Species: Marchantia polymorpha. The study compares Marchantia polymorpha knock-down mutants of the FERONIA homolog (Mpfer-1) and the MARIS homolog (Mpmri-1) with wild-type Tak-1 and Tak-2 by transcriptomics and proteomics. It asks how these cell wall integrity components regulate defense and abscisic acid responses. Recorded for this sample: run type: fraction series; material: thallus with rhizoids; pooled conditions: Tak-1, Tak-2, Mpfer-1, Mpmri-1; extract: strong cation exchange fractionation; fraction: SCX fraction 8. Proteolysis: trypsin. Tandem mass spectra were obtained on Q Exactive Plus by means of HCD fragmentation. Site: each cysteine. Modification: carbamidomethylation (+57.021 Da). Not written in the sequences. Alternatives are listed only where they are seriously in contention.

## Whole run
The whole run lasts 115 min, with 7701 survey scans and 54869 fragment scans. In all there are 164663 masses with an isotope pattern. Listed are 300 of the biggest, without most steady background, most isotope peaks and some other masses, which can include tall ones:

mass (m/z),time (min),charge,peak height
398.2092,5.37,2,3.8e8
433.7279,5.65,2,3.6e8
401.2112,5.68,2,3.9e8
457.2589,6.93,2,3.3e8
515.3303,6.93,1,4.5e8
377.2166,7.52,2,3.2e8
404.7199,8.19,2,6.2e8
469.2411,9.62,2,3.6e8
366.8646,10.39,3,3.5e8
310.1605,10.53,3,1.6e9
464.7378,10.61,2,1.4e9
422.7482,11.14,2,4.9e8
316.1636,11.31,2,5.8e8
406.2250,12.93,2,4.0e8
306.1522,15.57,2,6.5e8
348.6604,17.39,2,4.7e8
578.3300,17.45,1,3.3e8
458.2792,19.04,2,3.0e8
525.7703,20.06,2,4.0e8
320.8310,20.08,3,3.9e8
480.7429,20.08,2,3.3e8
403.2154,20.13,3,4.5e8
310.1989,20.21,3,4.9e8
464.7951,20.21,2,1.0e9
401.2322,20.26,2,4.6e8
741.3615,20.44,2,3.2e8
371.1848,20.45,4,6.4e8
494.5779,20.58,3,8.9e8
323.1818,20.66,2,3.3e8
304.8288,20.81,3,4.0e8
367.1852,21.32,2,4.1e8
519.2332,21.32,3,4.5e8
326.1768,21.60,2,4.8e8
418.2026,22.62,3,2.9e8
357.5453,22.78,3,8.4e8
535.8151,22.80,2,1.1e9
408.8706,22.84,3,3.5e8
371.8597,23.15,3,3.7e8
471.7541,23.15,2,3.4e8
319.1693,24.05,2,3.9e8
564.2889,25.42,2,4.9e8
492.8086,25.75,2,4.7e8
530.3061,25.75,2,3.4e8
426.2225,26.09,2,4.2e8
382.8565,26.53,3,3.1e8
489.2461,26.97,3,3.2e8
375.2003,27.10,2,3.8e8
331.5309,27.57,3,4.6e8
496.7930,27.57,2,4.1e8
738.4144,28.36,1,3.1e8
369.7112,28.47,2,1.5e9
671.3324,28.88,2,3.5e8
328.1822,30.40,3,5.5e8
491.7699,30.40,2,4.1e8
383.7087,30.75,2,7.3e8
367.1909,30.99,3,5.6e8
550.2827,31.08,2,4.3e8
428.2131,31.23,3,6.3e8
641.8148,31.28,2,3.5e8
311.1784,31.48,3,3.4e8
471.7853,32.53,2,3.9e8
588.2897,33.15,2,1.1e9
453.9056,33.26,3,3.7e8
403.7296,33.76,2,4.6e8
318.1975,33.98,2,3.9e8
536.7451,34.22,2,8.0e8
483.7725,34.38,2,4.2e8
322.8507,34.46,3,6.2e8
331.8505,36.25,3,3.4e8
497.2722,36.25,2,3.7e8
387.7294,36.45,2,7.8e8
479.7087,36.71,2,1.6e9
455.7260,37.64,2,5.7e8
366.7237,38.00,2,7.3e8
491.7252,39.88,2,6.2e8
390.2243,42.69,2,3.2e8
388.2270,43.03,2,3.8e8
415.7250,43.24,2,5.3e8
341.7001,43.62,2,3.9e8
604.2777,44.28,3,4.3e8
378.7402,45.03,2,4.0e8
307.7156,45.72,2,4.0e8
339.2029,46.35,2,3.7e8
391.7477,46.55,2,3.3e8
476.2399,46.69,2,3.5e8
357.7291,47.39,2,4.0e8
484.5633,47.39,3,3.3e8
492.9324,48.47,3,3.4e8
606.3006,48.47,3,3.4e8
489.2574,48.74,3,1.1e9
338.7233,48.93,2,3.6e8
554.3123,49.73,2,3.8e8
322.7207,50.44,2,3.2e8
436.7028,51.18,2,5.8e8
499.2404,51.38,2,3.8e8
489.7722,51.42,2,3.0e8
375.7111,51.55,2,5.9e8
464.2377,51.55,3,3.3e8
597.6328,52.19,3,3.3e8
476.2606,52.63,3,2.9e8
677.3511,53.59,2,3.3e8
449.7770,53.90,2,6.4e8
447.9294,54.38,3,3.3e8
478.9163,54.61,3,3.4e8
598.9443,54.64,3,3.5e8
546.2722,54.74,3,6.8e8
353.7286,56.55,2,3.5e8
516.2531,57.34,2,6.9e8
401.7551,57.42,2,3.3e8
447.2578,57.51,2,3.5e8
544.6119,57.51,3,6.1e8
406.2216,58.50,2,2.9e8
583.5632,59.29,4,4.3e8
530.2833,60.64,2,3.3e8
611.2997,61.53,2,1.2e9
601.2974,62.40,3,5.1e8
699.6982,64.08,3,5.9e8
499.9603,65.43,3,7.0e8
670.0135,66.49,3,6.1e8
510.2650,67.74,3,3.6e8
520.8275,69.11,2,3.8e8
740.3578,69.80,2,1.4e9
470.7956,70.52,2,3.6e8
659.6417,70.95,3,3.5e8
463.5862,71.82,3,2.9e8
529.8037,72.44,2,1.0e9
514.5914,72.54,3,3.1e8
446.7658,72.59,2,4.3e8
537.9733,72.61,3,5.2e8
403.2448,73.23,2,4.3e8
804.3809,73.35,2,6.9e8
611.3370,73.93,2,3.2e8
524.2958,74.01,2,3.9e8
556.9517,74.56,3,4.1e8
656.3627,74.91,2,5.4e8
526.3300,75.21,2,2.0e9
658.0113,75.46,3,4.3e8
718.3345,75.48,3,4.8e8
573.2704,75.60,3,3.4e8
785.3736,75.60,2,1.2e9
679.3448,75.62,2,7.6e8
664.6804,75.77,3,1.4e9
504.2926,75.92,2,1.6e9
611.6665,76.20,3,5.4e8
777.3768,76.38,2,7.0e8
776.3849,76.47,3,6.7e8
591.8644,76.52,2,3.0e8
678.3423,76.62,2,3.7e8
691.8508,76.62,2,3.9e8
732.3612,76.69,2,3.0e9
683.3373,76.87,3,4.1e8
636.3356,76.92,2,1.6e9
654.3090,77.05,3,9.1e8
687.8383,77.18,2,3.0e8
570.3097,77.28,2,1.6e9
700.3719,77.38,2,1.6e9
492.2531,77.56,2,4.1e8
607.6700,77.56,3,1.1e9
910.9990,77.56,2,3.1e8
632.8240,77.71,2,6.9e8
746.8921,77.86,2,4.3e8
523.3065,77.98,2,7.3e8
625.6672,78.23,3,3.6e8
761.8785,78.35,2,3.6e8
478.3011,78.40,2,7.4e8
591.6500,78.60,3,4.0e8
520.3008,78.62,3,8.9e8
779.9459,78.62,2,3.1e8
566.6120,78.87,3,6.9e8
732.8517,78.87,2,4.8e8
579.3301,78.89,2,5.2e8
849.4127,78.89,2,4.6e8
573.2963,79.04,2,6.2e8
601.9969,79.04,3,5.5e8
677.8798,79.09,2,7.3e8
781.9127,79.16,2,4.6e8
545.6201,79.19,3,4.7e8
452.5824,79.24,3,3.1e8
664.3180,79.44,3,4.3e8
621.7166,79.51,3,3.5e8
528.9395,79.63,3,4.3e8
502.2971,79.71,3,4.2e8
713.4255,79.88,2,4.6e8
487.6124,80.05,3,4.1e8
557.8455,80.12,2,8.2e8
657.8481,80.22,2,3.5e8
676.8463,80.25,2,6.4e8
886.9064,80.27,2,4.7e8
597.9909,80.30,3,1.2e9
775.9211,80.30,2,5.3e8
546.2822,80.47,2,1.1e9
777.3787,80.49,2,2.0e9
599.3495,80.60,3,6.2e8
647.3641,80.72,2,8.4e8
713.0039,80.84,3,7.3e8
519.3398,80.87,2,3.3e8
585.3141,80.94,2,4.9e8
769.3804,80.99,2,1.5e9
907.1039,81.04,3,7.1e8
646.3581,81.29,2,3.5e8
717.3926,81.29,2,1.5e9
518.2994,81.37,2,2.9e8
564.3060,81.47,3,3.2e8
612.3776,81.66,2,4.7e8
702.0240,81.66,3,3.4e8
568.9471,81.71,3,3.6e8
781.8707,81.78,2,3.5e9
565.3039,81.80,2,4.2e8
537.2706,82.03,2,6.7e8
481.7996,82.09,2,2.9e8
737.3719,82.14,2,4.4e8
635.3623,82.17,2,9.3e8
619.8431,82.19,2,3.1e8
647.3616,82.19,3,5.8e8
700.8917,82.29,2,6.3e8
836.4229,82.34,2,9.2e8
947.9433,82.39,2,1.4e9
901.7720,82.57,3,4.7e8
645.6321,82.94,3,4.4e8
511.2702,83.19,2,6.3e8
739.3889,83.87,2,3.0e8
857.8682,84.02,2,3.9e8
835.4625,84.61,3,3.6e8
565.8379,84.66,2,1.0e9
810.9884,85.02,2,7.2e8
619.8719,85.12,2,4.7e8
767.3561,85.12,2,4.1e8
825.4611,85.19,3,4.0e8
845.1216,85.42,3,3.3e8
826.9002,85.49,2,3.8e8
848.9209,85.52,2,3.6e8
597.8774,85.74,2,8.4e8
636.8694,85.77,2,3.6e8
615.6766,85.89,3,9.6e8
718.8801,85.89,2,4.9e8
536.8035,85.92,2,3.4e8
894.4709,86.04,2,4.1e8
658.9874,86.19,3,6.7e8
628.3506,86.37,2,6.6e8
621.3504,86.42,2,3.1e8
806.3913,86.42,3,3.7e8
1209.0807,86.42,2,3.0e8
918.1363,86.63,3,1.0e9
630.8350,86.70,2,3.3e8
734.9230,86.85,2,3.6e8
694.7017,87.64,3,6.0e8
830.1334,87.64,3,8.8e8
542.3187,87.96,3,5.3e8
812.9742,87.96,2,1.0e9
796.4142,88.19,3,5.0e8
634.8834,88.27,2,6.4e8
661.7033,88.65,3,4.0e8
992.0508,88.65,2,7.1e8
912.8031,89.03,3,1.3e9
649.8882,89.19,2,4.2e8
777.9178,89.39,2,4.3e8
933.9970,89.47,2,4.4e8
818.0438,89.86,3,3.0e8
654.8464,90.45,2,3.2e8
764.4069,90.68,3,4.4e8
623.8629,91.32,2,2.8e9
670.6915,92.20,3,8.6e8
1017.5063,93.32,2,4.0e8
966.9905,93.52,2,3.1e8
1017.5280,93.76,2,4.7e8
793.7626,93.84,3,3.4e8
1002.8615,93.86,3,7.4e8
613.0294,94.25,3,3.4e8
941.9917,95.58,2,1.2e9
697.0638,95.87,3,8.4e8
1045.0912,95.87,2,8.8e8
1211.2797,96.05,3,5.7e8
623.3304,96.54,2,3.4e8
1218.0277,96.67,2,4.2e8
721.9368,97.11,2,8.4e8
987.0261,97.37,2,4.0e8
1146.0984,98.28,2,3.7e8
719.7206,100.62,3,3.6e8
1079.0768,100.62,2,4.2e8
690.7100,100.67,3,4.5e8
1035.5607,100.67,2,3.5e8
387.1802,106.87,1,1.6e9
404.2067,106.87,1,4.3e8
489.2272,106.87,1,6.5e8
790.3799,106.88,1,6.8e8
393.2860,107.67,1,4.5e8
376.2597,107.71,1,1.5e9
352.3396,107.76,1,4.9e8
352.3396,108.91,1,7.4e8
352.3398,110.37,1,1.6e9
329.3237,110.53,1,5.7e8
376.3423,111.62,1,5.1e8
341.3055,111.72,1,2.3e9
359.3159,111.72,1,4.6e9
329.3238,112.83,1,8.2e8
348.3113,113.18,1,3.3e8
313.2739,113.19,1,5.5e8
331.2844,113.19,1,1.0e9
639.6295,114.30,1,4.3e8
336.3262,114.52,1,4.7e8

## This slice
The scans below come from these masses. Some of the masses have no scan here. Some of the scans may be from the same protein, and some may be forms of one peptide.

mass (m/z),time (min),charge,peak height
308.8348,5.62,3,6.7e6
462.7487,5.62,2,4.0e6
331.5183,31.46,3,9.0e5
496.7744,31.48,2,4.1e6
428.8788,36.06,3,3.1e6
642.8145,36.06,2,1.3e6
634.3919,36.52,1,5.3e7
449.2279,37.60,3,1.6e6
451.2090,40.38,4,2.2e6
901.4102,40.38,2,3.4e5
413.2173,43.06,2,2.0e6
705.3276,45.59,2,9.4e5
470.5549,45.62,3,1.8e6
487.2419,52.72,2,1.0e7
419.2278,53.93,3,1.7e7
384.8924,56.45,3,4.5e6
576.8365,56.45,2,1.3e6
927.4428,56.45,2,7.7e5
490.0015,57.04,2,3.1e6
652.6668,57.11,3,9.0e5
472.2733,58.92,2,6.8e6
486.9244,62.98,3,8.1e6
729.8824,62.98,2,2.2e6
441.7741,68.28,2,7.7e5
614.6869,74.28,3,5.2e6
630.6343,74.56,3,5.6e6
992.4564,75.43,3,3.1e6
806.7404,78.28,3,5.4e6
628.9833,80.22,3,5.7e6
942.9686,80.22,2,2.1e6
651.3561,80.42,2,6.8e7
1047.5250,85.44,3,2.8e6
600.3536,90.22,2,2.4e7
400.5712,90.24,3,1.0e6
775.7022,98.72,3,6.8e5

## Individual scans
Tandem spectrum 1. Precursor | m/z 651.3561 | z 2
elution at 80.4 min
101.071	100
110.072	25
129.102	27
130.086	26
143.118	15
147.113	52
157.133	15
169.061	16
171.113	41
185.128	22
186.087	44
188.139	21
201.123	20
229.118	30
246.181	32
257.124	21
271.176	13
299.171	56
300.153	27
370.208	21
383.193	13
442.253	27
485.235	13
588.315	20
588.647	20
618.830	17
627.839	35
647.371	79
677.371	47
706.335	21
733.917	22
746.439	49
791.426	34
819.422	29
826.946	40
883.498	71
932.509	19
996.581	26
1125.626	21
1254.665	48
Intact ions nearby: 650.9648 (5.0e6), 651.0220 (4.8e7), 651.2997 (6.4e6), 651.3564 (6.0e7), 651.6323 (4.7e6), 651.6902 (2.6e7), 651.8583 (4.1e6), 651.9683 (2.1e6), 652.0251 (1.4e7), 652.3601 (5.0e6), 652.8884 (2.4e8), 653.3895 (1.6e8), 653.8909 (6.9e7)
Peak annotations:
706.335 y6
819.422 y7 +L
932.509 y8 +L
185.128 b2 +LA
370.208 b4 +GQ
157.133 a2
101.071 immonium Q
Assignment: LAGQLLSDLTDR 90%
Likely co-fragmented peptide: LGQADLVEEIHVGSGSIVK (3+), giving y1 147.113, b2 171.113, y2 246.181, b3 299.171, b5 485.235, y7 647.371, y8 746.439, y9 883.498, y10 996.581, y11 1125.626, y12 1254.665

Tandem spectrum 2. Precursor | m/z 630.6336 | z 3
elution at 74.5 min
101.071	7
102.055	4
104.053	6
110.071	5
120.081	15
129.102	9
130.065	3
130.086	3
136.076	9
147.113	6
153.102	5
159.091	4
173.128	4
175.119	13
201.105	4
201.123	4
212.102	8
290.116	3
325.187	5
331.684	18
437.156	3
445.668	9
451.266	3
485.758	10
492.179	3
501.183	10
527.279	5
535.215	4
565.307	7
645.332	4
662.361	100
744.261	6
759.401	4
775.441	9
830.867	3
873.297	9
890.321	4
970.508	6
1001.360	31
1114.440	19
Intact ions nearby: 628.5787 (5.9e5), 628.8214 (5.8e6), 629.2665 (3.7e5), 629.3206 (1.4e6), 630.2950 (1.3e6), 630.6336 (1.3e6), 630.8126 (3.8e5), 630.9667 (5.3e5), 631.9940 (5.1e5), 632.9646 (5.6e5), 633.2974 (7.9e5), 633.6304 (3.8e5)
Peak annotations:
175.119 y1 +R
451.266 y3 +LY
565.307 y4 +N
662.361 y5 +P
331.684 y5^2
775.441 y6 +I
744.261 b7
873.297 b8 +E
437.156 b8^2
1001.360 b9 +Q
501.183 b9^2
1114.440 b10 +L
645.332 y5-NH3
492.179 b9-H2O^2
212.102 int(PN)
325.187 int(IPN)
101.071 immonium Q
102.055 immonium E
104.053 immonium M
110.071 immonium H
136.076 immonium Y
Assignment: SGMSHEDEQLIPNLYR via the M+1 peak 99%

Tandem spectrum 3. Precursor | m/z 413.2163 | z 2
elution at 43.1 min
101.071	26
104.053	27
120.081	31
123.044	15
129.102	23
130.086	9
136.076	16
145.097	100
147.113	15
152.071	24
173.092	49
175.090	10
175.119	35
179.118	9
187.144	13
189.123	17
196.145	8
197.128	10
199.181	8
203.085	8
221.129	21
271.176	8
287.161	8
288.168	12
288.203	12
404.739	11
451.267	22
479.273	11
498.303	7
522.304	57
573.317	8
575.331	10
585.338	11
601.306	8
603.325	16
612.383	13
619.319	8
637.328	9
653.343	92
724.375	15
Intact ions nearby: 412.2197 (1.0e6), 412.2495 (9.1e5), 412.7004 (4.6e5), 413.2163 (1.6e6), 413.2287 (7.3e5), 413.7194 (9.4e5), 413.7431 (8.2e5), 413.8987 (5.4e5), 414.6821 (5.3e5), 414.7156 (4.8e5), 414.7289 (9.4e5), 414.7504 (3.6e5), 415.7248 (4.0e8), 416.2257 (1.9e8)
Peak annotations:
175.119 y1 +R
288.203 y2 +L
451.267 y3 +Y
522.304 y4 +A
653.343 y5 +M
724.375 y6 +A
173.092 b2 +TA
271.176 y2-NH3
145.097 a2
175.090 int(AM-CO)
203.085 int(AM)
104.053 immonium M
136.076 immonium Y
Assignment: TAMAYLR 99%

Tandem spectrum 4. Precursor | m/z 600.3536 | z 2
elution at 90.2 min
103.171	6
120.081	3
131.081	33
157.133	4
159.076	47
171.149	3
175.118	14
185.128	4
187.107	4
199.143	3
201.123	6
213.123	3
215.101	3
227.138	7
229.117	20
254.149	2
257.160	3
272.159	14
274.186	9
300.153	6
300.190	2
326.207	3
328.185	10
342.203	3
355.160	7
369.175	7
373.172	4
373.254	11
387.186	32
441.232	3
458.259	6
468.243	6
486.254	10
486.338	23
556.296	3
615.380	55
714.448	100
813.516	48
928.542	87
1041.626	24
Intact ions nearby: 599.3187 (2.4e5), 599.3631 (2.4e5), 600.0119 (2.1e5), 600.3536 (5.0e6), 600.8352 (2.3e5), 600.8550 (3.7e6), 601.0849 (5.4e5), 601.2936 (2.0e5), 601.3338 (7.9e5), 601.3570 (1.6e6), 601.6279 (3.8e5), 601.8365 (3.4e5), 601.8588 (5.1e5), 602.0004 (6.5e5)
Peak annotations:
175.118 y1 +R
274.186 y2 +V
373.254 y3 +V
486.338 y4 +L
615.380 y5 +E
714.448 y6 +V
813.516 y7 +V
928.542 y8 +D
1041.626 y9 +L
159.076 b2 +SA
272.159 b3 +L
387.186 b4 +D
486.254 b5 +V
257.160 y2-NH3
254.149 b3-H2O
369.175 b4-H2O
468.243 b5-H2O
131.081 a2
458.259 a5
157.133 int(AL-CO)
171.149 int(VV-CO)
185.128 int(AL)
187.107 int(DV-CO)
199.143 int(VV)
201.123 int(LD-CO)
215.101 int(DV)
229.117 int(LD)
300.153 int(ALD)
328.185 int(LDV)
342.203 int(VEL)
Assignment: SALDVVELVVR 99%

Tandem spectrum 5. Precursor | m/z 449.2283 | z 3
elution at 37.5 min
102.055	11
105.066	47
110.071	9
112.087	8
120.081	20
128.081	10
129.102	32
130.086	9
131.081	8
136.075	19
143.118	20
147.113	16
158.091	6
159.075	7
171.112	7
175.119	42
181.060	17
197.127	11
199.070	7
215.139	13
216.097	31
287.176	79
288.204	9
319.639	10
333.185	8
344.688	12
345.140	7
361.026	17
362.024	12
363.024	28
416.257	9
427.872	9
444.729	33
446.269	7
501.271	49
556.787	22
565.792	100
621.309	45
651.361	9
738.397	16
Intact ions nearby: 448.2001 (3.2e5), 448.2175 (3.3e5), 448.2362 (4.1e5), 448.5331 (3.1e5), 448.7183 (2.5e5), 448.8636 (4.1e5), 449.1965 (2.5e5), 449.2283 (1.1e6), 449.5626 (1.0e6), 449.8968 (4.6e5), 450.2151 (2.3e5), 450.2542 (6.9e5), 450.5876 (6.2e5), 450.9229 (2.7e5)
Peak annotations:
175.119 y1 +R
287.176 y4^2 +IRE
344.688 y5^2 +D
444.729 y7^2 +AE
501.271 y8^2 +L
565.792 y9^2 +E
216.097 b2 +SQ
345.140 b3 +E
158.091 y1-NH3
556.787 y9-H2O^2
621.309 y10-NH3^2
199.070 b2-NH3
102.055 immonium E
112.087 immonium R-NH3
Assignment: SQELAEDIRER 99%

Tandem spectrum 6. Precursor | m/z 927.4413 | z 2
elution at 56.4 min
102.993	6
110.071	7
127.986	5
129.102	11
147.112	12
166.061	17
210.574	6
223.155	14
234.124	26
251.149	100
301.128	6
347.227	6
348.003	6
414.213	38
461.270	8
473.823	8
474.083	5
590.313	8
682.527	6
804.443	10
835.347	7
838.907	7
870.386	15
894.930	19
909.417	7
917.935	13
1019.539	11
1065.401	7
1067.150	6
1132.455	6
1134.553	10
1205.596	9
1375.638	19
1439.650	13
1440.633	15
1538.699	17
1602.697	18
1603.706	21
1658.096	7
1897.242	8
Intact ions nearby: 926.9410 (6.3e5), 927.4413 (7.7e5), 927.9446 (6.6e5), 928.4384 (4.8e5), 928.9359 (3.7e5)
Peak annotations: nothing assigned
Assignment: no peptide assigned

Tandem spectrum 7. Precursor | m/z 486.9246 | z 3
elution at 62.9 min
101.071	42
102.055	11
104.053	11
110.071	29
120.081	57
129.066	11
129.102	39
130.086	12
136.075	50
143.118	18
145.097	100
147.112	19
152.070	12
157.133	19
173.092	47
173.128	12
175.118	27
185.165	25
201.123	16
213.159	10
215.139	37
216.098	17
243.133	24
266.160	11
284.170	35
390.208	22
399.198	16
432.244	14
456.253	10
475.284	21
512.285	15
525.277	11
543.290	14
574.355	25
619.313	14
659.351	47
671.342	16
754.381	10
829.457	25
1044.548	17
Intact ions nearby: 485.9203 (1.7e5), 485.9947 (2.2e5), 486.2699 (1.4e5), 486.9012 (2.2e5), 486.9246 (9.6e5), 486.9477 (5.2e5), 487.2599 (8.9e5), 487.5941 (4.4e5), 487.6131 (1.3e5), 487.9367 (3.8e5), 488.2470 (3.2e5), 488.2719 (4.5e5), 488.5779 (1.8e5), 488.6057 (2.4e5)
Peak annotations:
147.112 y1 +K
284.170 y2 +H
399.198 y3 +D
512.285 y4 +L
659.351 y5 +F
829.457 y7 +GI
1044.548 y9 +SQ
173.092 b2 +TA
129.102 y1-H2O
130.086 y1-NH3
266.160 y2-H2O
145.097 a2
215.139 int(LE-CO)
216.098 int(SQ)
243.133 int(LE)
101.071 immonium Q
102.055 immonium E
110.071 immonium H
120.081 immonium F
Assignment: TALESQGIFLDHK 99%
Likely co-fragmented peptide: RLDASQTLVSQLK (3+), giving b4 456.253, y4 475.284, b5 543.290, y5 574.355, b6 671.342

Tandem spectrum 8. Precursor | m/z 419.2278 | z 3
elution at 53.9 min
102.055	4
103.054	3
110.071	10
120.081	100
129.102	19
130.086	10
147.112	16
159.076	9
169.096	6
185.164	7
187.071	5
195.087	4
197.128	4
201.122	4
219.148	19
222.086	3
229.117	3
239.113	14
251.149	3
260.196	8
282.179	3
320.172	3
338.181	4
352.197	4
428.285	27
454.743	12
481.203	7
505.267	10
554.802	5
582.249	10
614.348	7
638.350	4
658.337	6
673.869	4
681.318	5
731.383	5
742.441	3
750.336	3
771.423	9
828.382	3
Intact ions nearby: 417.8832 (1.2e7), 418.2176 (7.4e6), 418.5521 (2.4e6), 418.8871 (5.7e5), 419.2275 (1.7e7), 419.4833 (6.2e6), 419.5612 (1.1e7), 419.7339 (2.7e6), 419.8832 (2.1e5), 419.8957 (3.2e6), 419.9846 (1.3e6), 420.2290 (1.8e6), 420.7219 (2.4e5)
Peak annotations:
147.112 y1 +K
260.196 y2 +I
428.285 y4 +PA
658.337 y6 +DD
771.423 y7 +I
454.743 y8^2 +H
505.267 y9^2 +T
554.802 y10^2 +V
828.382 b7
129.102 y1-H2O
130.086 y1-NH3
219.148 a2
169.096 int(PA)
201.122 int(VT)
229.117 int(ID)
239.113 int(TH)
251.149 int(HI)
282.179 int(PAI)
320.172 int(VTH-H2O)
338.181 int(VTH)
352.197 int(THI)
481.203 int(HIDD)
110.071 immonium H
120.081 immonium F
Assignment: FVTHIDDPAIK 99%

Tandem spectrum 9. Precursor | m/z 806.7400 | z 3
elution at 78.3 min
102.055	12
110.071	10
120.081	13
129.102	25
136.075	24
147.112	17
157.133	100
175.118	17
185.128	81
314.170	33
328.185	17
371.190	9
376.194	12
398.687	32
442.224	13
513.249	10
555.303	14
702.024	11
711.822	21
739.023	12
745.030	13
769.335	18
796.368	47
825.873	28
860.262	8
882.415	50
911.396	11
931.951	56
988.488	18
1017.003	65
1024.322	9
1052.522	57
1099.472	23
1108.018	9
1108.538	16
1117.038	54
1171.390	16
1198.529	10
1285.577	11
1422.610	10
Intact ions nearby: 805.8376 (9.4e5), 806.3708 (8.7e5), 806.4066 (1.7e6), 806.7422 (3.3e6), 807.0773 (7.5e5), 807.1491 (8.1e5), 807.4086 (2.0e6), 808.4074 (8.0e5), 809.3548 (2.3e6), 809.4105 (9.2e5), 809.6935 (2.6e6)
Peak annotations:
175.118 y1 +R
376.194 y4 +GGS
513.249 y5 +H
796.368 y8 +GPE
398.687 y8^2
911.396 y9 +D
1099.472 y11 +ST
1198.529 y12 +V
1285.577 y13 +S
1422.610 y14 +H
711.822 y14^2
769.335 y15^2 +D
825.873 y16^2 +L
882.415 y17^2 +L
931.951 y18^2 +V
988.488 y19^2 +L
1017.003 y20^2 +G
1052.522 y21^2 +A
1117.038 y22^2 +E
745.030 y22^3
185.128 b2 +AL
314.170 b3 +E
442.224 b5 +AG
555.303 b6 +L
1108.538 y22-NH3^2
157.133 a2
371.190 int(LEAG)
102.055 immonium E
110.071 immonium H
Assignment: ALEAGLVLLDHSVSTDGPEHGGSR via the M+1 peak 99%

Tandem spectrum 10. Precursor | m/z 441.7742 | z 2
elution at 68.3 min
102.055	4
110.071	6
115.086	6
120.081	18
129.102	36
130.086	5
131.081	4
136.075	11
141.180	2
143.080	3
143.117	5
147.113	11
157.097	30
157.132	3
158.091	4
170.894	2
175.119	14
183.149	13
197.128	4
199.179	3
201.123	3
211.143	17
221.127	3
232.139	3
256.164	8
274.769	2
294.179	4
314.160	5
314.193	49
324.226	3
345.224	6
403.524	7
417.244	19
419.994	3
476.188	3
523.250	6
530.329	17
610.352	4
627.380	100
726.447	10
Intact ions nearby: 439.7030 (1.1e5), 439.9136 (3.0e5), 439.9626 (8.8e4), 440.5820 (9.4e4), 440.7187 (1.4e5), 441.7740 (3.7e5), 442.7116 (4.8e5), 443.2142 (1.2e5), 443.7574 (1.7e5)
Peak annotations:
175.119 y1 +R
417.244 y3 +LE
530.329 y4 +L
627.380 y5 +P
314.193 y5^2
726.447 y6 +V
157.097 b2 +GV
256.164 b3 +V
158.091 y1-NH3
610.352 y5-NH3
129.102 a2
183.149 int(PL-CO)
197.128 int(VP)
211.143 int(PL)
324.226 int(PLL)
102.055 immonium E
Assignment: GVVPLLER 99%

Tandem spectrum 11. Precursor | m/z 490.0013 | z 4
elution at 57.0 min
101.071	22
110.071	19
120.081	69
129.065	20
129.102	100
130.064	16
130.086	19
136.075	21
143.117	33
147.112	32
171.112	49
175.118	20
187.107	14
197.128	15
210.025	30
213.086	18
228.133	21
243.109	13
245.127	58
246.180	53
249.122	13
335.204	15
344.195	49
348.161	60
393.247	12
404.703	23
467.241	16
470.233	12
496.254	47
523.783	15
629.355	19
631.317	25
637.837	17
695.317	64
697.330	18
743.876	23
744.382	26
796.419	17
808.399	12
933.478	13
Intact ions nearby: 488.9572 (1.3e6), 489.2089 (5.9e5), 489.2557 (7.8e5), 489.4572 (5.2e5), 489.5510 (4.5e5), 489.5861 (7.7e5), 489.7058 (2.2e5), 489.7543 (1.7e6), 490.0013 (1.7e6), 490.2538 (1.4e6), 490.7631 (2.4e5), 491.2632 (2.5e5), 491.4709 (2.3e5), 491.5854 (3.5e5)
Peak annotations:
147.112 y1 +K
796.419 y7
933.478 y8 +H
467.241 y8^2
523.783 y9^2 +L
637.837 y11^2 +EV
743.876 y13^2 +PD
496.254 y13^3
129.065 b2 +AG
228.133 b3 +V
470.233 b5 +QN
129.102 y1-H2O
130.086 y1-NH3
101.071 a2
110.071 immonium H
136.075 immonium Y
744.382 y13^2 isotope
Assignment: AGVQNPDEVLHVGDSYKK via the M+1 peak 90%

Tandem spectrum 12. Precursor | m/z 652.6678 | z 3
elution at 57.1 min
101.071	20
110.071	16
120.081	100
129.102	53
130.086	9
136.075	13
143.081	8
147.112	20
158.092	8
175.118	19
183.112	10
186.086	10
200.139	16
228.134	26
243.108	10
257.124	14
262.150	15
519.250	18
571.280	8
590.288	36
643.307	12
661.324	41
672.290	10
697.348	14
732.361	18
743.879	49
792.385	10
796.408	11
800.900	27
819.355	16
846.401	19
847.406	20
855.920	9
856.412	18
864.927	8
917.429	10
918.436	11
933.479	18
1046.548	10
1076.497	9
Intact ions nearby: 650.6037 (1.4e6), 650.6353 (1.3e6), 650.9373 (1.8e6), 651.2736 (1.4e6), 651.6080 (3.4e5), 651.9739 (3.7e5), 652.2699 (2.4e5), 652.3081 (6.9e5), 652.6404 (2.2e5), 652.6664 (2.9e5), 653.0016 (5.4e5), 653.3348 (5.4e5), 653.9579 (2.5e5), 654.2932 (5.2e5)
Peak annotations:
147.112 y1 +K
697.348 y6
933.479 y8 +HV
743.879 y13^2
800.900 y14^2 +N
864.927 y15^2 +Q
228.134 b3 +AGV
129.102 y1-H2O
130.086 y1-NH3
792.385 y14-NH3^2
855.920 y15-H2O^2
856.412 y15-NH3^2
101.071 a2
200.139 a3
110.071 immonium H
136.075 immonium Y
Assignment: AGVQNPDEVLHVGDSYKK 90%

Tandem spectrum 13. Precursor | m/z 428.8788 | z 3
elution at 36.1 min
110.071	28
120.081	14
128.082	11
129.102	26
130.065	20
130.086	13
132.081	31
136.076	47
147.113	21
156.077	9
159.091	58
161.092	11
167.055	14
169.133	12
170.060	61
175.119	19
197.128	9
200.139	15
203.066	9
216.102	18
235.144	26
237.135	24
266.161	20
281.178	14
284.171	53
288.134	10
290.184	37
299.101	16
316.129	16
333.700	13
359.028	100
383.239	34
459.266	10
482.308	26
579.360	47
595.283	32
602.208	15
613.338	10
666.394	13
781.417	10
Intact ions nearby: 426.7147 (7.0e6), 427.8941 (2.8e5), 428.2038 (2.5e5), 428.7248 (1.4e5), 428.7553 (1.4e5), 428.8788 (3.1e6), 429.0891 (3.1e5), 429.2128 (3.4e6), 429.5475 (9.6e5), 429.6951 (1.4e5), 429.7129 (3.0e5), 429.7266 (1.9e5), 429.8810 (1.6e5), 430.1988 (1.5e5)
Peak annotations:
147.113 y1 +K
284.171 y2 +H
383.239 y3 +V
482.308 y4 +V
579.360 y5 +P
290.184 y5^2
666.394 y6 +S
333.700 y6^2
781.417 y7 +D
316.129 b2 +WE
129.102 y1-H2O
130.086 y1-NH3
266.161 y2-H2O
288.134 a2
110.071 immonium H
159.091 immonium W
Assignment: WETSDSPVVHK 99%

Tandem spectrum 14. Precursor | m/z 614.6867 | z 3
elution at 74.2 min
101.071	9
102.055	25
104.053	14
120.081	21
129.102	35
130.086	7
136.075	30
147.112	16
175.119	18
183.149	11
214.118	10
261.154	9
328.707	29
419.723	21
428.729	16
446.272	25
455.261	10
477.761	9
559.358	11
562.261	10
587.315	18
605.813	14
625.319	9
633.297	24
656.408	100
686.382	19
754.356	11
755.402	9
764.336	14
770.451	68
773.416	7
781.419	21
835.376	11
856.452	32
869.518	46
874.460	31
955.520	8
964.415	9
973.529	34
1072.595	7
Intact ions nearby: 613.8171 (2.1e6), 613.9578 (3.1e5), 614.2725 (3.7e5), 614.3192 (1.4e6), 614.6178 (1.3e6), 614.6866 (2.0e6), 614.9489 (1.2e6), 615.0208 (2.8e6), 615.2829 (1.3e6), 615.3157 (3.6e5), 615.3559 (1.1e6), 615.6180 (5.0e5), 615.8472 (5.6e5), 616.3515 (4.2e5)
Peak annotations:
175.119 y1 +R
446.272 y4 +SLA
559.358 y5 +I
656.408 y6 +P
328.707 y6^2
770.451 y7 +N
869.518 y8 +V
587.315 b7
686.382 b8 +V
773.416 b9 +S
874.460 b10 +T
973.529 b11 +V
1072.595 b12 +V
755.402 b9-H2O
856.452 b10-H2O
428.729 b10-H2O^2
955.520 b11-H2O
214.118 int(VN)
Assignment: KSGAVSGVSTVVNPISLAR 99%

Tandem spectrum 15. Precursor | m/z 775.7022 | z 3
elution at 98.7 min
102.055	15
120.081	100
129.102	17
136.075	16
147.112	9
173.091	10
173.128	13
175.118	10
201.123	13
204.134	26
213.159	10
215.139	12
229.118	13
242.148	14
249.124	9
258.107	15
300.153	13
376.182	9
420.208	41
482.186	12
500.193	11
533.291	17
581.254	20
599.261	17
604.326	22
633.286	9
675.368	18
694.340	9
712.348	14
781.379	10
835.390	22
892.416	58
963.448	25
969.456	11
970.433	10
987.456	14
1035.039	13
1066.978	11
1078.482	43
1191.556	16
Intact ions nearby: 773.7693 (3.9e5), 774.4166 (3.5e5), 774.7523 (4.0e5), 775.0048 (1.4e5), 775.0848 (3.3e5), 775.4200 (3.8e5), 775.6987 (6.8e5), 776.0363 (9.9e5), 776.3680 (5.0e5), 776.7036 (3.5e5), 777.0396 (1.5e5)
Peak annotations:
147.112 y1 +K
204.134 y2 +G
420.208 y4 +SE
533.291 y5 +L
604.326 y6 +A
675.368 y7 +A
835.390 y8 +C
892.416 y9 +G
963.448 y10 +A
1078.482 y11 +D
1191.556 y12 +L
987.456 b9
129.102 y1-H2O
500.193 b5-H2O
599.261 b6-H2O
712.348 b7-H2O
969.456 b9-H2O
970.433 b9-NH3
102.055 a1
173.091 a2
173.128 int(TV-CO)
201.123 int(TV)
213.159 int(VL)
229.118 int(LD)
242.148 int(LQ)
258.107 int(QE)
300.153 int(LDA)
376.182 int(FLD)
120.081 immonium F
Assignment: EASETVLQEFLDAGCAALSEGK 99%

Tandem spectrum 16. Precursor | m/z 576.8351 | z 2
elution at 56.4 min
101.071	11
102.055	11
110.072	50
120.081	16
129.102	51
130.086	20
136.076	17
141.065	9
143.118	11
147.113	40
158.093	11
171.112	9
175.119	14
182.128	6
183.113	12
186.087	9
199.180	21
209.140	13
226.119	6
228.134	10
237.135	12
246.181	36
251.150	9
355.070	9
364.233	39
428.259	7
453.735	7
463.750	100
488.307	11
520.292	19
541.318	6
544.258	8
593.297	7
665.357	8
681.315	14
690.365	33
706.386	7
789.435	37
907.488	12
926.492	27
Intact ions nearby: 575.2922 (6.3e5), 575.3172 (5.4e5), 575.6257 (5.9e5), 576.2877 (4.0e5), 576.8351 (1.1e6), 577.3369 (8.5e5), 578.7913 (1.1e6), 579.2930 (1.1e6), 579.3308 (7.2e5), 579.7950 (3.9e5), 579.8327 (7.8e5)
Peak annotations:
147.113 y1 +K
246.181 y2 +V
488.307 y4 +IE
690.365 y6 +SD
789.435 y7 +V
926.492 y8 +H
463.750 y8^2
520.292 y9^2 +L
364.233 b3 +ILH
665.357 b6 +VSD
907.488 b8 +IE
129.102 y1-H2O
130.086 y1-NH3
199.180 a2
209.140 int(HV-CO)
237.135 int(HV)
251.150 int(LH)
102.055 immonium E
110.072 immonium H
Assignment: ILHVSDIEVK 99%

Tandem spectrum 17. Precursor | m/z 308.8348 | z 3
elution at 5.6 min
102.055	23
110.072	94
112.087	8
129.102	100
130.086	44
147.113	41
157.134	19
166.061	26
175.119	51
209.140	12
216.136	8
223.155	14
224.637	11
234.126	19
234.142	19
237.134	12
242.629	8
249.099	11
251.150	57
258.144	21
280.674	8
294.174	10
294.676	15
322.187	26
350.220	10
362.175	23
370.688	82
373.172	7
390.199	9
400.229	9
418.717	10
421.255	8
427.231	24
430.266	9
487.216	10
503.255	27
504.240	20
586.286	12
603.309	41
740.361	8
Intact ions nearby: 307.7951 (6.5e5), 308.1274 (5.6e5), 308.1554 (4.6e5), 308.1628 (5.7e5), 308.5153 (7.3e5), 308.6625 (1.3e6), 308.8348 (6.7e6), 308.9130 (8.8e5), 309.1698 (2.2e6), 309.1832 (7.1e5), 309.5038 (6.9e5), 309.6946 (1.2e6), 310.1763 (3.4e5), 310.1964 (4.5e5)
Peak annotations:
147.113 y1 +K
390.199 y3 +NE
504.240 y4 +N
603.309 y5 +V
740.361 y6 +H
370.688 y6^2
427.231 y7^2 +L
322.187 b3 +ALH
421.255 b4 +V
129.102 y1-H2O
130.086 y1-NH3
258.144 y2-H2O
373.172 y3-NH3
487.216 y4-NH3
586.286 y5-NH3
362.175 y6-NH3^2
418.717 y7-NH3^2
157.134 a2
209.140 int(HV-CO)
223.155 int(LH-CO)
237.134 int(HV)
251.150 int(LH)
350.220 int(LHV)
102.055 immonium E
110.072 immonium H
Assignment: ALHVNNEK 99%

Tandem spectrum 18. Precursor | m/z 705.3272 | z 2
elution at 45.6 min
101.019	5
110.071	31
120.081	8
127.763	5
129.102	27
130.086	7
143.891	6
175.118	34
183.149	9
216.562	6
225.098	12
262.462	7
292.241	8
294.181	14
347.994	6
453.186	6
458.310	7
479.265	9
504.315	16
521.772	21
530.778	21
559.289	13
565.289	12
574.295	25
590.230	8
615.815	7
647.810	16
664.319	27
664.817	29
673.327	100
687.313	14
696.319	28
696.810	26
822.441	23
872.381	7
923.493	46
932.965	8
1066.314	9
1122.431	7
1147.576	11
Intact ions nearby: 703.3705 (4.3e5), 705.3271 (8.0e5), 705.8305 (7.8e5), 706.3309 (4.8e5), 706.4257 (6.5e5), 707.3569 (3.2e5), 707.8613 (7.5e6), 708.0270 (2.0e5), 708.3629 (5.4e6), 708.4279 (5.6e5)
Peak annotations:
175.118 y1 +R
458.310 y4 +GLL
822.441 y7 +NSY
923.493 y8 +T
530.778 y9^2 +H
1147.576 y10 +S
574.295 y10^2
647.810 y11^2 +M[+15.9949]
1122.431 b10
521.772 y9-H2O^2
565.289 y10-H2O^2
615.815 y11-CH4SO^2
673.327 prec-CH4SO^2
696.319 prec-H2O^2
696.810 prec-NH3^2
225.098 int(SH)
110.071 immonium H
Assignment: DM[+15.9949]SHTNSYGLLR 99%

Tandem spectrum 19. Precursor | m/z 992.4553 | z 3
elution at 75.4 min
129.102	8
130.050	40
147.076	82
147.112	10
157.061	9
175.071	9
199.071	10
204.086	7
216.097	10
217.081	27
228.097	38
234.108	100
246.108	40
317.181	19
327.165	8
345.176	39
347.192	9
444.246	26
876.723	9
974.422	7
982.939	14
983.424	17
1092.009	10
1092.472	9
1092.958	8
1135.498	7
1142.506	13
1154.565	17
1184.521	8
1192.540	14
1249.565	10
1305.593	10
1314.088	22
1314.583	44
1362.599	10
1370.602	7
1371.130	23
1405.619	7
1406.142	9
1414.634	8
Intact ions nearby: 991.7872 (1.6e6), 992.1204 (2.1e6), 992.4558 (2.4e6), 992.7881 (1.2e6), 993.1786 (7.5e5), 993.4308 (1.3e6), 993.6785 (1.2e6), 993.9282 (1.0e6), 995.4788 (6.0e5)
Peak annotations:
147.076 y1 +Q
234.108 y2 +S
347.192 y3 +L
175.071 b2 +SS
246.108 b3 +A
345.176 b4 +V
444.246 b5 +V
1192.540 b23^2
1249.565 b24^2 +N
1314.088 b25^2 +E
130.050 y1-NH3
216.097 y2-H2O
217.081 y2-NH3
157.061 b2-H2O
228.097 b3-H2O
327.165 b4-H2O
1305.593 b12-NH3
1362.599 b13-NH3
1405.619 b27-NH3^2
317.181 a4
1314.583 b25^2 isotope
Assignment: SSAVVVFDENHHGLLSSSNSNSDNELSQ via the M+2 peak 90%

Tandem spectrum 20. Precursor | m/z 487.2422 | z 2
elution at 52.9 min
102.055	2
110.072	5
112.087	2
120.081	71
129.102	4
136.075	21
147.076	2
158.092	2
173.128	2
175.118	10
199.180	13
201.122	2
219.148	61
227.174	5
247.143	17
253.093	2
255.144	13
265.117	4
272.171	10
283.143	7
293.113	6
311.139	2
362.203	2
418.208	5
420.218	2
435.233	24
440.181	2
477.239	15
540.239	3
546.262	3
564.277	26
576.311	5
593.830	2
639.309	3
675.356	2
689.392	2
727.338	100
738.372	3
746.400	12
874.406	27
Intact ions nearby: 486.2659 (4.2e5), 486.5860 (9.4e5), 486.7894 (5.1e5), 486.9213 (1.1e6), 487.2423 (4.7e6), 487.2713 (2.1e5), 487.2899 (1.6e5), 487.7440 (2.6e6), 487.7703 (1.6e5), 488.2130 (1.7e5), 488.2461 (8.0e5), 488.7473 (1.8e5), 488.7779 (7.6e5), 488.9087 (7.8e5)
Peak annotations:
175.118 y1 +R
272.171 y2 +P
435.233 y3 +Y
564.277 y4 +E
727.338 y5 +Y
874.406 y6 +F
247.143 b2 +VF
158.092 y1-NH3
255.144 y2-NH3
418.208 y3-NH3
546.262 y4-H2O
219.148 a2
265.117 int(YE-CO)
283.143 int(FY-CO)
293.113 int(YE)
311.139 int(FY)
440.181 int(FYE)
102.055 immonium E
112.087 immonium R-NH3
120.081 immonium F
136.075 immonium Y
Assignment: VFYEYPR 99%

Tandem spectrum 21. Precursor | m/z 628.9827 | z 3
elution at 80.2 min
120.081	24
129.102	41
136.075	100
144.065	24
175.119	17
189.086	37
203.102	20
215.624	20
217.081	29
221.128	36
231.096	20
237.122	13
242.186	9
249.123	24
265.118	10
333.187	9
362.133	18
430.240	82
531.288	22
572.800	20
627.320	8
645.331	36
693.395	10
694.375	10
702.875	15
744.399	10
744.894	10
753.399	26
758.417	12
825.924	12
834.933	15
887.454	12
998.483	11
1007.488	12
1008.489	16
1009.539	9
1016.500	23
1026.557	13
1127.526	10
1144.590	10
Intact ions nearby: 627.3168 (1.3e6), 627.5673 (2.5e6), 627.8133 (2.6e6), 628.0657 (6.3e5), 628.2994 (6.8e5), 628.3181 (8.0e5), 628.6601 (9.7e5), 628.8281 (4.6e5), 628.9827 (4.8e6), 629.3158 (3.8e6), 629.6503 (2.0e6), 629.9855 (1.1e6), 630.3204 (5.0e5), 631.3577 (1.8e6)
Peak annotations:
175.119 y1 +R
333.187 y3 +AS
430.240 y4 +P
215.624 y4^2
531.288 y5 +T
645.331 y6 +N
758.417 y7 +L
887.454 y8 +E
1016.500 y9 +E
1144.590 y10 +K
572.800 y10^2
702.875 y12^2 +FL
753.399 y13^2 +T
834.933 y14^2 +Y
217.081 b2 +DT
998.483 b8
1127.526 b9 +E
627.320 y6-H2O
744.399 y13-H2O^2
744.894 y13-NH3^2
825.924 y14-H2O^2
362.133 b3-H2O
189.086 a2
221.128 int(TF-CO)
237.122 int(TY-CO)
242.186 int(LK)
249.123 int(TF)
265.118 int(TY)
120.081 immonium F
136.075 immonium Y
Assignment: DTYTFLKEELNTPASR 99%

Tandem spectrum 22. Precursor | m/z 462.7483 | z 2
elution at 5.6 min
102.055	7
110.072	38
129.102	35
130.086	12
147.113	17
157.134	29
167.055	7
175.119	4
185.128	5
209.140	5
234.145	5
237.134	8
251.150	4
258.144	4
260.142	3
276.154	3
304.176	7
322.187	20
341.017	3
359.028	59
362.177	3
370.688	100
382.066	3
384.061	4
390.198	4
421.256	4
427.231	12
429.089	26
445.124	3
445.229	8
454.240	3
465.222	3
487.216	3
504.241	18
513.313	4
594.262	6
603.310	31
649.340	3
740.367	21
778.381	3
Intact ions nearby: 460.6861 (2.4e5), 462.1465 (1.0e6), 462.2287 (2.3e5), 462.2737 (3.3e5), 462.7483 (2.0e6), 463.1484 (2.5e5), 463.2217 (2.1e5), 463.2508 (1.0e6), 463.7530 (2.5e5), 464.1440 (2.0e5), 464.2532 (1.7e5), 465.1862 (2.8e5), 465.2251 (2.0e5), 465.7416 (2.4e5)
Same neutral mass as scan 17, at another charge and at about the same time. Recurring here: scan 17's b4, y1, y3, y4, y5, y6, y6^2 and y7^2.
Peak annotations:
147.113 y1 +K
276.154 y2 +E
390.198 y3 +N
504.241 y4 +N
603.310 y5 +V
740.367 y6 +H
370.688 y6^2
427.231 y7^2 +L
185.128 b2 +AL
322.187 b3 +H
421.256 b4 +V
649.340 b6 +NN
778.381 b7 +E
129.102 y1-H2O
130.086 y1-NH3
258.144 y2-H2O
487.216 y4-NH3
362.177 y6-NH3^2
304.176 b3-H2O
157.134 a2
454.240 prec-NH3^2
209.140 int(HV-CO)
237.134 int(HV)
251.150 int(LH)
465.222 int(HVNN)
102.055 immonium E
110.072 immonium H
Assignment: ALHVNNEK 99%

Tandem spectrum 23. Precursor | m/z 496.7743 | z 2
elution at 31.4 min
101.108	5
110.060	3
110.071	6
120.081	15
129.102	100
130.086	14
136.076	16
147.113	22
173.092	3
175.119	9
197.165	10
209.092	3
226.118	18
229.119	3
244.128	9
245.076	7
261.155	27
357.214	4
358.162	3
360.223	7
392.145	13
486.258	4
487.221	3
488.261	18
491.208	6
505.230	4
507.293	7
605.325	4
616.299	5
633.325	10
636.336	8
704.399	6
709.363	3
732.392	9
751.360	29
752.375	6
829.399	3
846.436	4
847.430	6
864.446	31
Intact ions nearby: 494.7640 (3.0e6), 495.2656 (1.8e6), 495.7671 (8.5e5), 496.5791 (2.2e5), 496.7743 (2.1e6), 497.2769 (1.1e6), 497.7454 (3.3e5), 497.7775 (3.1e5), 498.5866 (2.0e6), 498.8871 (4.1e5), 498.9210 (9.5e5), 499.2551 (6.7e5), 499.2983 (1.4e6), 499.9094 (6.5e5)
Peak annotations:
147.113 y1 +K
261.155 y2 +N
360.223 y3 +V
507.293 y4 +F
636.336 y5 +E
751.360 y6 +D
864.446 y7 +L
357.214 b3 +KLD
486.258 b4 +E
633.325 b5 +F
732.392 b6 +V
846.436 b7 +N
129.102 y1-H2O
130.086 y1-NH3
244.128 y2-NH3
616.299 b5-NH3
101.108 a1
704.399 a6
488.261 prec-NH3^2
229.119 int(LD)
245.076 int(DE)
358.162 int(LDE)
392.145 int(DEF)
505.230 int(LDEF)
120.081 immonium F
Assignment: KLDEFVNK 99%

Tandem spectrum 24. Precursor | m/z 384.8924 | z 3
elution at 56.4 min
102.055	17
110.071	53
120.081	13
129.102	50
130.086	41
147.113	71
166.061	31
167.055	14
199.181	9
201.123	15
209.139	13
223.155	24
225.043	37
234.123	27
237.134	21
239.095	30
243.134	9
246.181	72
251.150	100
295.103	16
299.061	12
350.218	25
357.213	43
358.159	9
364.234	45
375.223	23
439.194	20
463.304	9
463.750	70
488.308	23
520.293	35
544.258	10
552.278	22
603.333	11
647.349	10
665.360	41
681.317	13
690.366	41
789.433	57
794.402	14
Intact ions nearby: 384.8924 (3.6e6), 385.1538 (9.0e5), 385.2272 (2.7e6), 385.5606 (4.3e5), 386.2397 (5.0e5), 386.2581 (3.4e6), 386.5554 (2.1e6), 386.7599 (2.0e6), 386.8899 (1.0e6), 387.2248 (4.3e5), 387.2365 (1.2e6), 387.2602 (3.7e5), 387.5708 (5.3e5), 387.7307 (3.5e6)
The same neutral mass as scan 16, in a different charge state and at about the same time. The peaks in common include that scan's b6, y1, y2, y4, y6, y7, y8^2 and y9^2.
Peak annotations:
147.113 y1 +K
246.181 y2 +V
375.223 y3 +E
488.308 y4 +I
603.333 y5 +D
690.366 y6 +S
789.433 y7 +V
463.750 y8^2 +H
520.293 y9^2 +L
364.234 b3 +ILH
463.304 b4 +V
665.360 b6 +SD
129.102 y1-H2O
130.086 y1-NH3
357.213 y3-H2O
647.349 b6-H2O
199.181 a2
209.139 int(HV-CO)
223.155 int(LH-CO)
237.134 int(HV)
243.134 int(IE)
251.150 int(LH)
350.218 int(LHV)
358.159 int(DIE)
439.194 int(HVSD)
102.055 immonium E
110.071 immonium H
Assignment: ILHVSDIEVK 99%

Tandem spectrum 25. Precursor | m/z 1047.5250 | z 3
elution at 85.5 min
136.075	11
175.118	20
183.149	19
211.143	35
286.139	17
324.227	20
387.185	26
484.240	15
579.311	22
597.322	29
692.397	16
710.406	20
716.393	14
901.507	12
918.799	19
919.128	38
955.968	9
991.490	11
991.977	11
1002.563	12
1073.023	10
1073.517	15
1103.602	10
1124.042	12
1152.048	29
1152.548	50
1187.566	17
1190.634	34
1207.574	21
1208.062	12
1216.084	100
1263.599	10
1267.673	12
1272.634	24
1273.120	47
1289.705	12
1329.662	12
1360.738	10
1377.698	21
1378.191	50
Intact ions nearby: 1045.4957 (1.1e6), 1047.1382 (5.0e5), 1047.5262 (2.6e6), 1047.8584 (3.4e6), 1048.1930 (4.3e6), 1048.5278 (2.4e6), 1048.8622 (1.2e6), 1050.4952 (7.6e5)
Peak annotations:
175.118 y1 +R
716.393 y6
901.507 y8 +GK
1002.563 y9 +T
1103.602 y10 +T
1190.634 y11 +S
1289.705 y12 +V
1360.738 y13 +A
955.968 y17^2
991.490 y18^2 +A
1073.023 y19^2 +Y
1152.048 y21^2 +GT
1187.566 y22^2 +A
1216.084 y23^2 +G
1272.634 y24^2 +I
1377.698 y26^2 +PL
286.139 b3 +IGD
387.185 b4 +T
484.240 b5 +P
597.322 b6 +L
710.406 b7 +I
1207.574 y23-NH3^2
579.311 b6-H2O
692.397 b7-H2O
183.149 int(PL-CO)
211.143 int(PL)
324.227 int(PLI)
136.075 immonium Y
1073.517 y19^2 isotope
1152.548 y21^2 isotope
1378.191 y26^2 isotope
Assignment: IGDTPLIGAGTYANEFCAVSTTGKGEEIIR 99%

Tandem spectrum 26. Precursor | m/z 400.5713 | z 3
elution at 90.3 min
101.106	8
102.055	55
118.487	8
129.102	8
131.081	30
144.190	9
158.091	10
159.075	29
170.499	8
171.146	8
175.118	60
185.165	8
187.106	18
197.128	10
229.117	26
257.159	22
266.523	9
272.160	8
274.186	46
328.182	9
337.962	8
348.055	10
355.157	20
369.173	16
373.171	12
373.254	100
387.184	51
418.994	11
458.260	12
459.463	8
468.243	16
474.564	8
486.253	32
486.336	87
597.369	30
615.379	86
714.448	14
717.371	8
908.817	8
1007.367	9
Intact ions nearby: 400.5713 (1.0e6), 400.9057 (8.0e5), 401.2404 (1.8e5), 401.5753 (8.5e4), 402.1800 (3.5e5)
The same neutral mass as scan 4, at another charge and at about the same time. Shared peaks include scan 4's b4, b5, y1, y2, y3, y4, y5 and y6.
Peak annotations:
175.118 y1 +R
274.186 y2 +V
373.254 y3 +V
486.336 y4 +L
615.379 y5 +E
714.448 y6 +V
159.075 b2 +SA
272.160 b3 +L
387.184 b4 +D
486.253 b5 +V
158.091 y1-NH3
257.159 y2-NH3
597.369 y5-H2O
369.173 b4-H2O
468.243 b5-H2O
131.081 a2
458.260 a5
229.117 int(LD)
328.182 int(LDV)
102.055 immonium E
Assignment: SALDVVELVVR 99%

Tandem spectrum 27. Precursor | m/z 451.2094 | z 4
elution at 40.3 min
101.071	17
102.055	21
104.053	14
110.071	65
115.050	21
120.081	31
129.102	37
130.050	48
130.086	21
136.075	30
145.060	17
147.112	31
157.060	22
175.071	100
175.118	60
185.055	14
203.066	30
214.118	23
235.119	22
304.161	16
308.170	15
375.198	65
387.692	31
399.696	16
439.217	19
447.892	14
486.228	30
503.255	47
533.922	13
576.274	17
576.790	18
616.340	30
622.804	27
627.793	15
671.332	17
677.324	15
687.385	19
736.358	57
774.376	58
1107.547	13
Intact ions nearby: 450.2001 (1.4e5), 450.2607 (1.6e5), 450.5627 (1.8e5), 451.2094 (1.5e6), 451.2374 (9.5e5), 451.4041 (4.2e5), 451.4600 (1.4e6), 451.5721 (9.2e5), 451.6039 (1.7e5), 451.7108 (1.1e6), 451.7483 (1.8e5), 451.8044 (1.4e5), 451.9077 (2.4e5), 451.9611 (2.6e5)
Peak annotations:
147.112 y1 +K
439.217 y3 +YE
576.274 y4 +H
677.324 y5 +T
774.376 y6 +P
387.692 y6^2
1107.547 y9 +GYL
622.804 y10^2 +H
671.332 y11^2 +P
447.892 y11^3
533.922 y14^3 +GSN
203.066 b2 +DS
129.102 y1-H2O
130.086 y1-NH3
185.055 b2-H2O
175.071 a2
145.060 int(SG)
235.119 int(PH)
102.055 immonium E
110.071 immonium H
136.075 immonium Y
Assignment: DSGSNPHGYLPTHYEK 99%

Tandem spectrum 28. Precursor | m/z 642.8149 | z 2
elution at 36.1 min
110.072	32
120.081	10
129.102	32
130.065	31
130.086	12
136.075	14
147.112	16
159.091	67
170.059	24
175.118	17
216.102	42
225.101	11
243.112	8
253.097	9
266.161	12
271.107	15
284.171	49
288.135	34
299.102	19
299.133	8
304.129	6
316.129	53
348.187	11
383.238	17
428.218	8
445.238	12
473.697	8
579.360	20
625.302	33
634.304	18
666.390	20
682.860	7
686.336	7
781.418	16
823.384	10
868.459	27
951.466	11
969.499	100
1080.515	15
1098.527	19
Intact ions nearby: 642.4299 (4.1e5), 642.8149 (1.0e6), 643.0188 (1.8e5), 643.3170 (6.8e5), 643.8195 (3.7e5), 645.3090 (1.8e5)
The same neutral mass as scan 13, in a different charge state and at about the same time. Shared peaks include scan 13's b2, y1, y2, y3, y5, y6 and y7.
Peak annotations:
147.112 y1 +K
284.171 y2 +H
383.238 y3 +V
579.360 y5 +PV
666.390 y6 +S
781.418 y7 +D
868.459 y8 +S
969.499 y9 +T
1098.527 y10 +E
316.129 b2 +WE
129.102 y1-H2O
130.086 y1-NH3
266.161 y2-H2O
288.135 a2
634.304 prec-NH3^2
110.072 immonium H
159.091 immonium W
Assignment: WETSDSPVVHK 99%

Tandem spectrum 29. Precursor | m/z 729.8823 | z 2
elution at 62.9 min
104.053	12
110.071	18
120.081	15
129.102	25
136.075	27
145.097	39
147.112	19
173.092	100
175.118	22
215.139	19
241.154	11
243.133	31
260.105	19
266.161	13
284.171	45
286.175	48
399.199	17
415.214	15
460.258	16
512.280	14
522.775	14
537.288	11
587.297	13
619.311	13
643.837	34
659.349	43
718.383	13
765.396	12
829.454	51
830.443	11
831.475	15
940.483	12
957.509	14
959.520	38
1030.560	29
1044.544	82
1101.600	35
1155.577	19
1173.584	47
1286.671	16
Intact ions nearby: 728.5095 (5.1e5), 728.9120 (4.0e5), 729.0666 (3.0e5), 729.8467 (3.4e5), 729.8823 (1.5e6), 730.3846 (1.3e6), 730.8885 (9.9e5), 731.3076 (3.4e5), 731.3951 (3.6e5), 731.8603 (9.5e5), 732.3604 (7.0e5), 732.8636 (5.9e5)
Same neutral mass as scan 7, in a different charge state and at about the same time. Shared peaks include that scan's b2, y1, y2, y3, y4, y5, y7 and y9.
Peak annotations:
147.112 y1 +K
284.171 y2 +H
399.199 y3 +D
512.280 y4 +L
659.349 y5 +F
829.454 y7 +GI
957.509 y8 +Q
1044.544 y9 +S
522.775 y9^2
1173.584 y10 +E
587.297 y10^2
1286.671 y11 +L
643.837 y11^2
173.092 b2 +TA
286.175 b3 +L
415.214 b4 +E
129.102 y1-H2O
266.161 y2-H2O
940.483 y8-NH3
1155.577 y10-H2O
145.097 a2
215.139 int(LE-CO)
243.133 int(LE)
110.071 immonium H
120.081 immonium F
Assignment: TALESQGIFLDHK 99%
Likely co-fragmented peptide: GAMVAAGALVTQNTR (2+), giving y1 175.118, b3 260.105, y5 619.311, y6 718.383, y9 959.520, y10 1030.560, y11 1101.600

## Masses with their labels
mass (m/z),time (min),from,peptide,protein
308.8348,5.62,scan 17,ALHVNNEK,MPN domain-containing protein (A0A176VL14)
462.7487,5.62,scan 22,ALHVNNEK,MPN domain-containing protein (A0A176VL14)
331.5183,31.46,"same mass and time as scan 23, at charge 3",KLDEFVNK,Tim44-like domain-containing protein (A0A176WM79)
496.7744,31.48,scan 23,KLDEFVNK,Tim44-like domain-containing protein (A0A176WM79)
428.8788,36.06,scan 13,WETSDSPVVHK,Tim44-like domain-containing protein (A0A176WM79)
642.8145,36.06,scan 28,WETSDSPVVHK,Tim44-like domain-containing protein (A0A176WM79)
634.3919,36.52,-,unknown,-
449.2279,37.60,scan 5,SQELAEDIRER,Tim44-like domain-containing protein (A0A176WM79)
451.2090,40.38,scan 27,DSGSNPHGYLPTHYEK,MPN domain-containing protein (A0A176VL14)
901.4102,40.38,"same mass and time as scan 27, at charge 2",DSGSNPHGYLPTHYEK,MPN domain-containing protein (A0A176VL14)
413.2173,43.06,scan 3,TAMAYLR,MPN domain-containing protein (A0A176VL14)
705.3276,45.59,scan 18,DM[+15.9949]SHTNSYGLLR,MPN domain-containing protein (A0A176VL14)
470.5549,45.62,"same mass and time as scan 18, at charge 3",DM[+15.9949]SHTNSYGLLR,MPN domain-containing protein (A0A176VL14)
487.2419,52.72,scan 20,VFYEYPR,Methyltransferase type 11 domain-containing protein (A0A176WD37)
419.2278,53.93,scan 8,FVTHIDDPAIK,Methyltransferase type 11 domain-containing protein (A0A176WD37)
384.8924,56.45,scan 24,ILHVSDIEVK,Tim44-like domain-containing protein (A0A176WM79)
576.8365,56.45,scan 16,ILHVSDIEVK,Tim44-like domain-containing protein (A0A176WM79)
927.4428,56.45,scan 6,unknown,-
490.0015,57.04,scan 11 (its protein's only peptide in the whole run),AGVQNPDEVLHVGDSYKK via the M+1 peak,Haloacid dehalogenase-like hydrolase domain-containing protein 3 (A0A176VGQ8) (rests on one peptide)
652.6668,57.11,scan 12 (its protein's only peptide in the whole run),AGVQNPDEVLHVGDSYKK,Haloacid dehalogenase-like hydrolase domain-containing protein 3 (A0A176VGQ8) (rests on one peptide)
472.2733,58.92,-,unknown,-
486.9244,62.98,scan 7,TALESQGIFLDHK,Tim44-like domain-containing protein (A0A176WM79)
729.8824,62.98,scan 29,TALESQGIFLDHK,Tim44-like domain-containing protein (A0A176WM79)
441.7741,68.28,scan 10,GVVPLLER,MPN domain-containing protein (A0A176VL14)
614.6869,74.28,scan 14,KSGAVSGVSTVVNPISLAR,beta-aspartyl-peptidase (A0A176WBQ3)
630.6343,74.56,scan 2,SGMSHEDEQLIPNLYR via the M+1 peak,MPN domain-containing protein (A0A176VL14)
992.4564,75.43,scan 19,SSAVVVFDENHHGLLSSSNSNSDNELSQ via the M+2 peak,beta-aspartyl-peptidase (A0A176WBQ3)
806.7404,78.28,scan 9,ALEAGLVLLDHSVSTDGPEHGGSR via the M+1 peak,beta-aspartyl-peptidase (A0A176WBQ3)
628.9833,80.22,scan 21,DTYTFLKEELNTPASR,Tim44-like domain-containing protein (A0A176WM79)
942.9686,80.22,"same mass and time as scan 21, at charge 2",DTYTFLKEELNTPASR,Tim44-like domain-containing protein (A0A176WM79)
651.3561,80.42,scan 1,LAGQLLSDLTDR,MPN domain-containing protein (A0A176VL14)
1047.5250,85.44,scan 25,IGDTPLIGAGTYANEFCAVSTTGKGEEIIR,beta-aspartyl-peptidase (A0A176WBQ3)
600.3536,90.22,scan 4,SALDVVELVVR,beta-aspartyl-peptidase (A0A176WBQ3)
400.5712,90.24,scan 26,SALDVVELVVR,beta-aspartyl-peptidase (A0A176WBQ3)
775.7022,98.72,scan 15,EASETVLQEFLDAGCAALSEGK,beta-aspartyl-peptidase (A0A176WBQ3)

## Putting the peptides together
- Scans 1, 2, 3, 10, 17, 18, 22 and 27: 7 peptides of MPN domain-containing protein (AXG93_154s1090, A0A176VL14). These scans cover residues 257-268, 663-670, 1041-1052, 1245-1251, 1375-1390, 1962-1969 and 2263-2278 of its 2355 residues.
- Scans 4, 9, 14, 15, 19, 25 and 26: 6 peptides of beta-aspartyl-peptidase (AXG93_1474s1070, A0A176WBQ3). These scans cover residues 25-57, 92-110, 155-178, 241-270 and 360-387 of its 387 residues.
- Scans 5, 7, 13, 16, 21, 23, 24, 28 and 29: 6 peptides of Tim44-like domain-containing protein (AXG93_4605s1260, A0A176WM79). These scans cover residues 129-144, 178-185, 207-228 and 301-323 of its 401 residues.
- Scans 8 and 20: 2 peptides of Methyltransferase type 11 domain-containing protein (AXG93_1502s1280, A0A176WD37). These scans cover residues 101-118 of its 294 residues.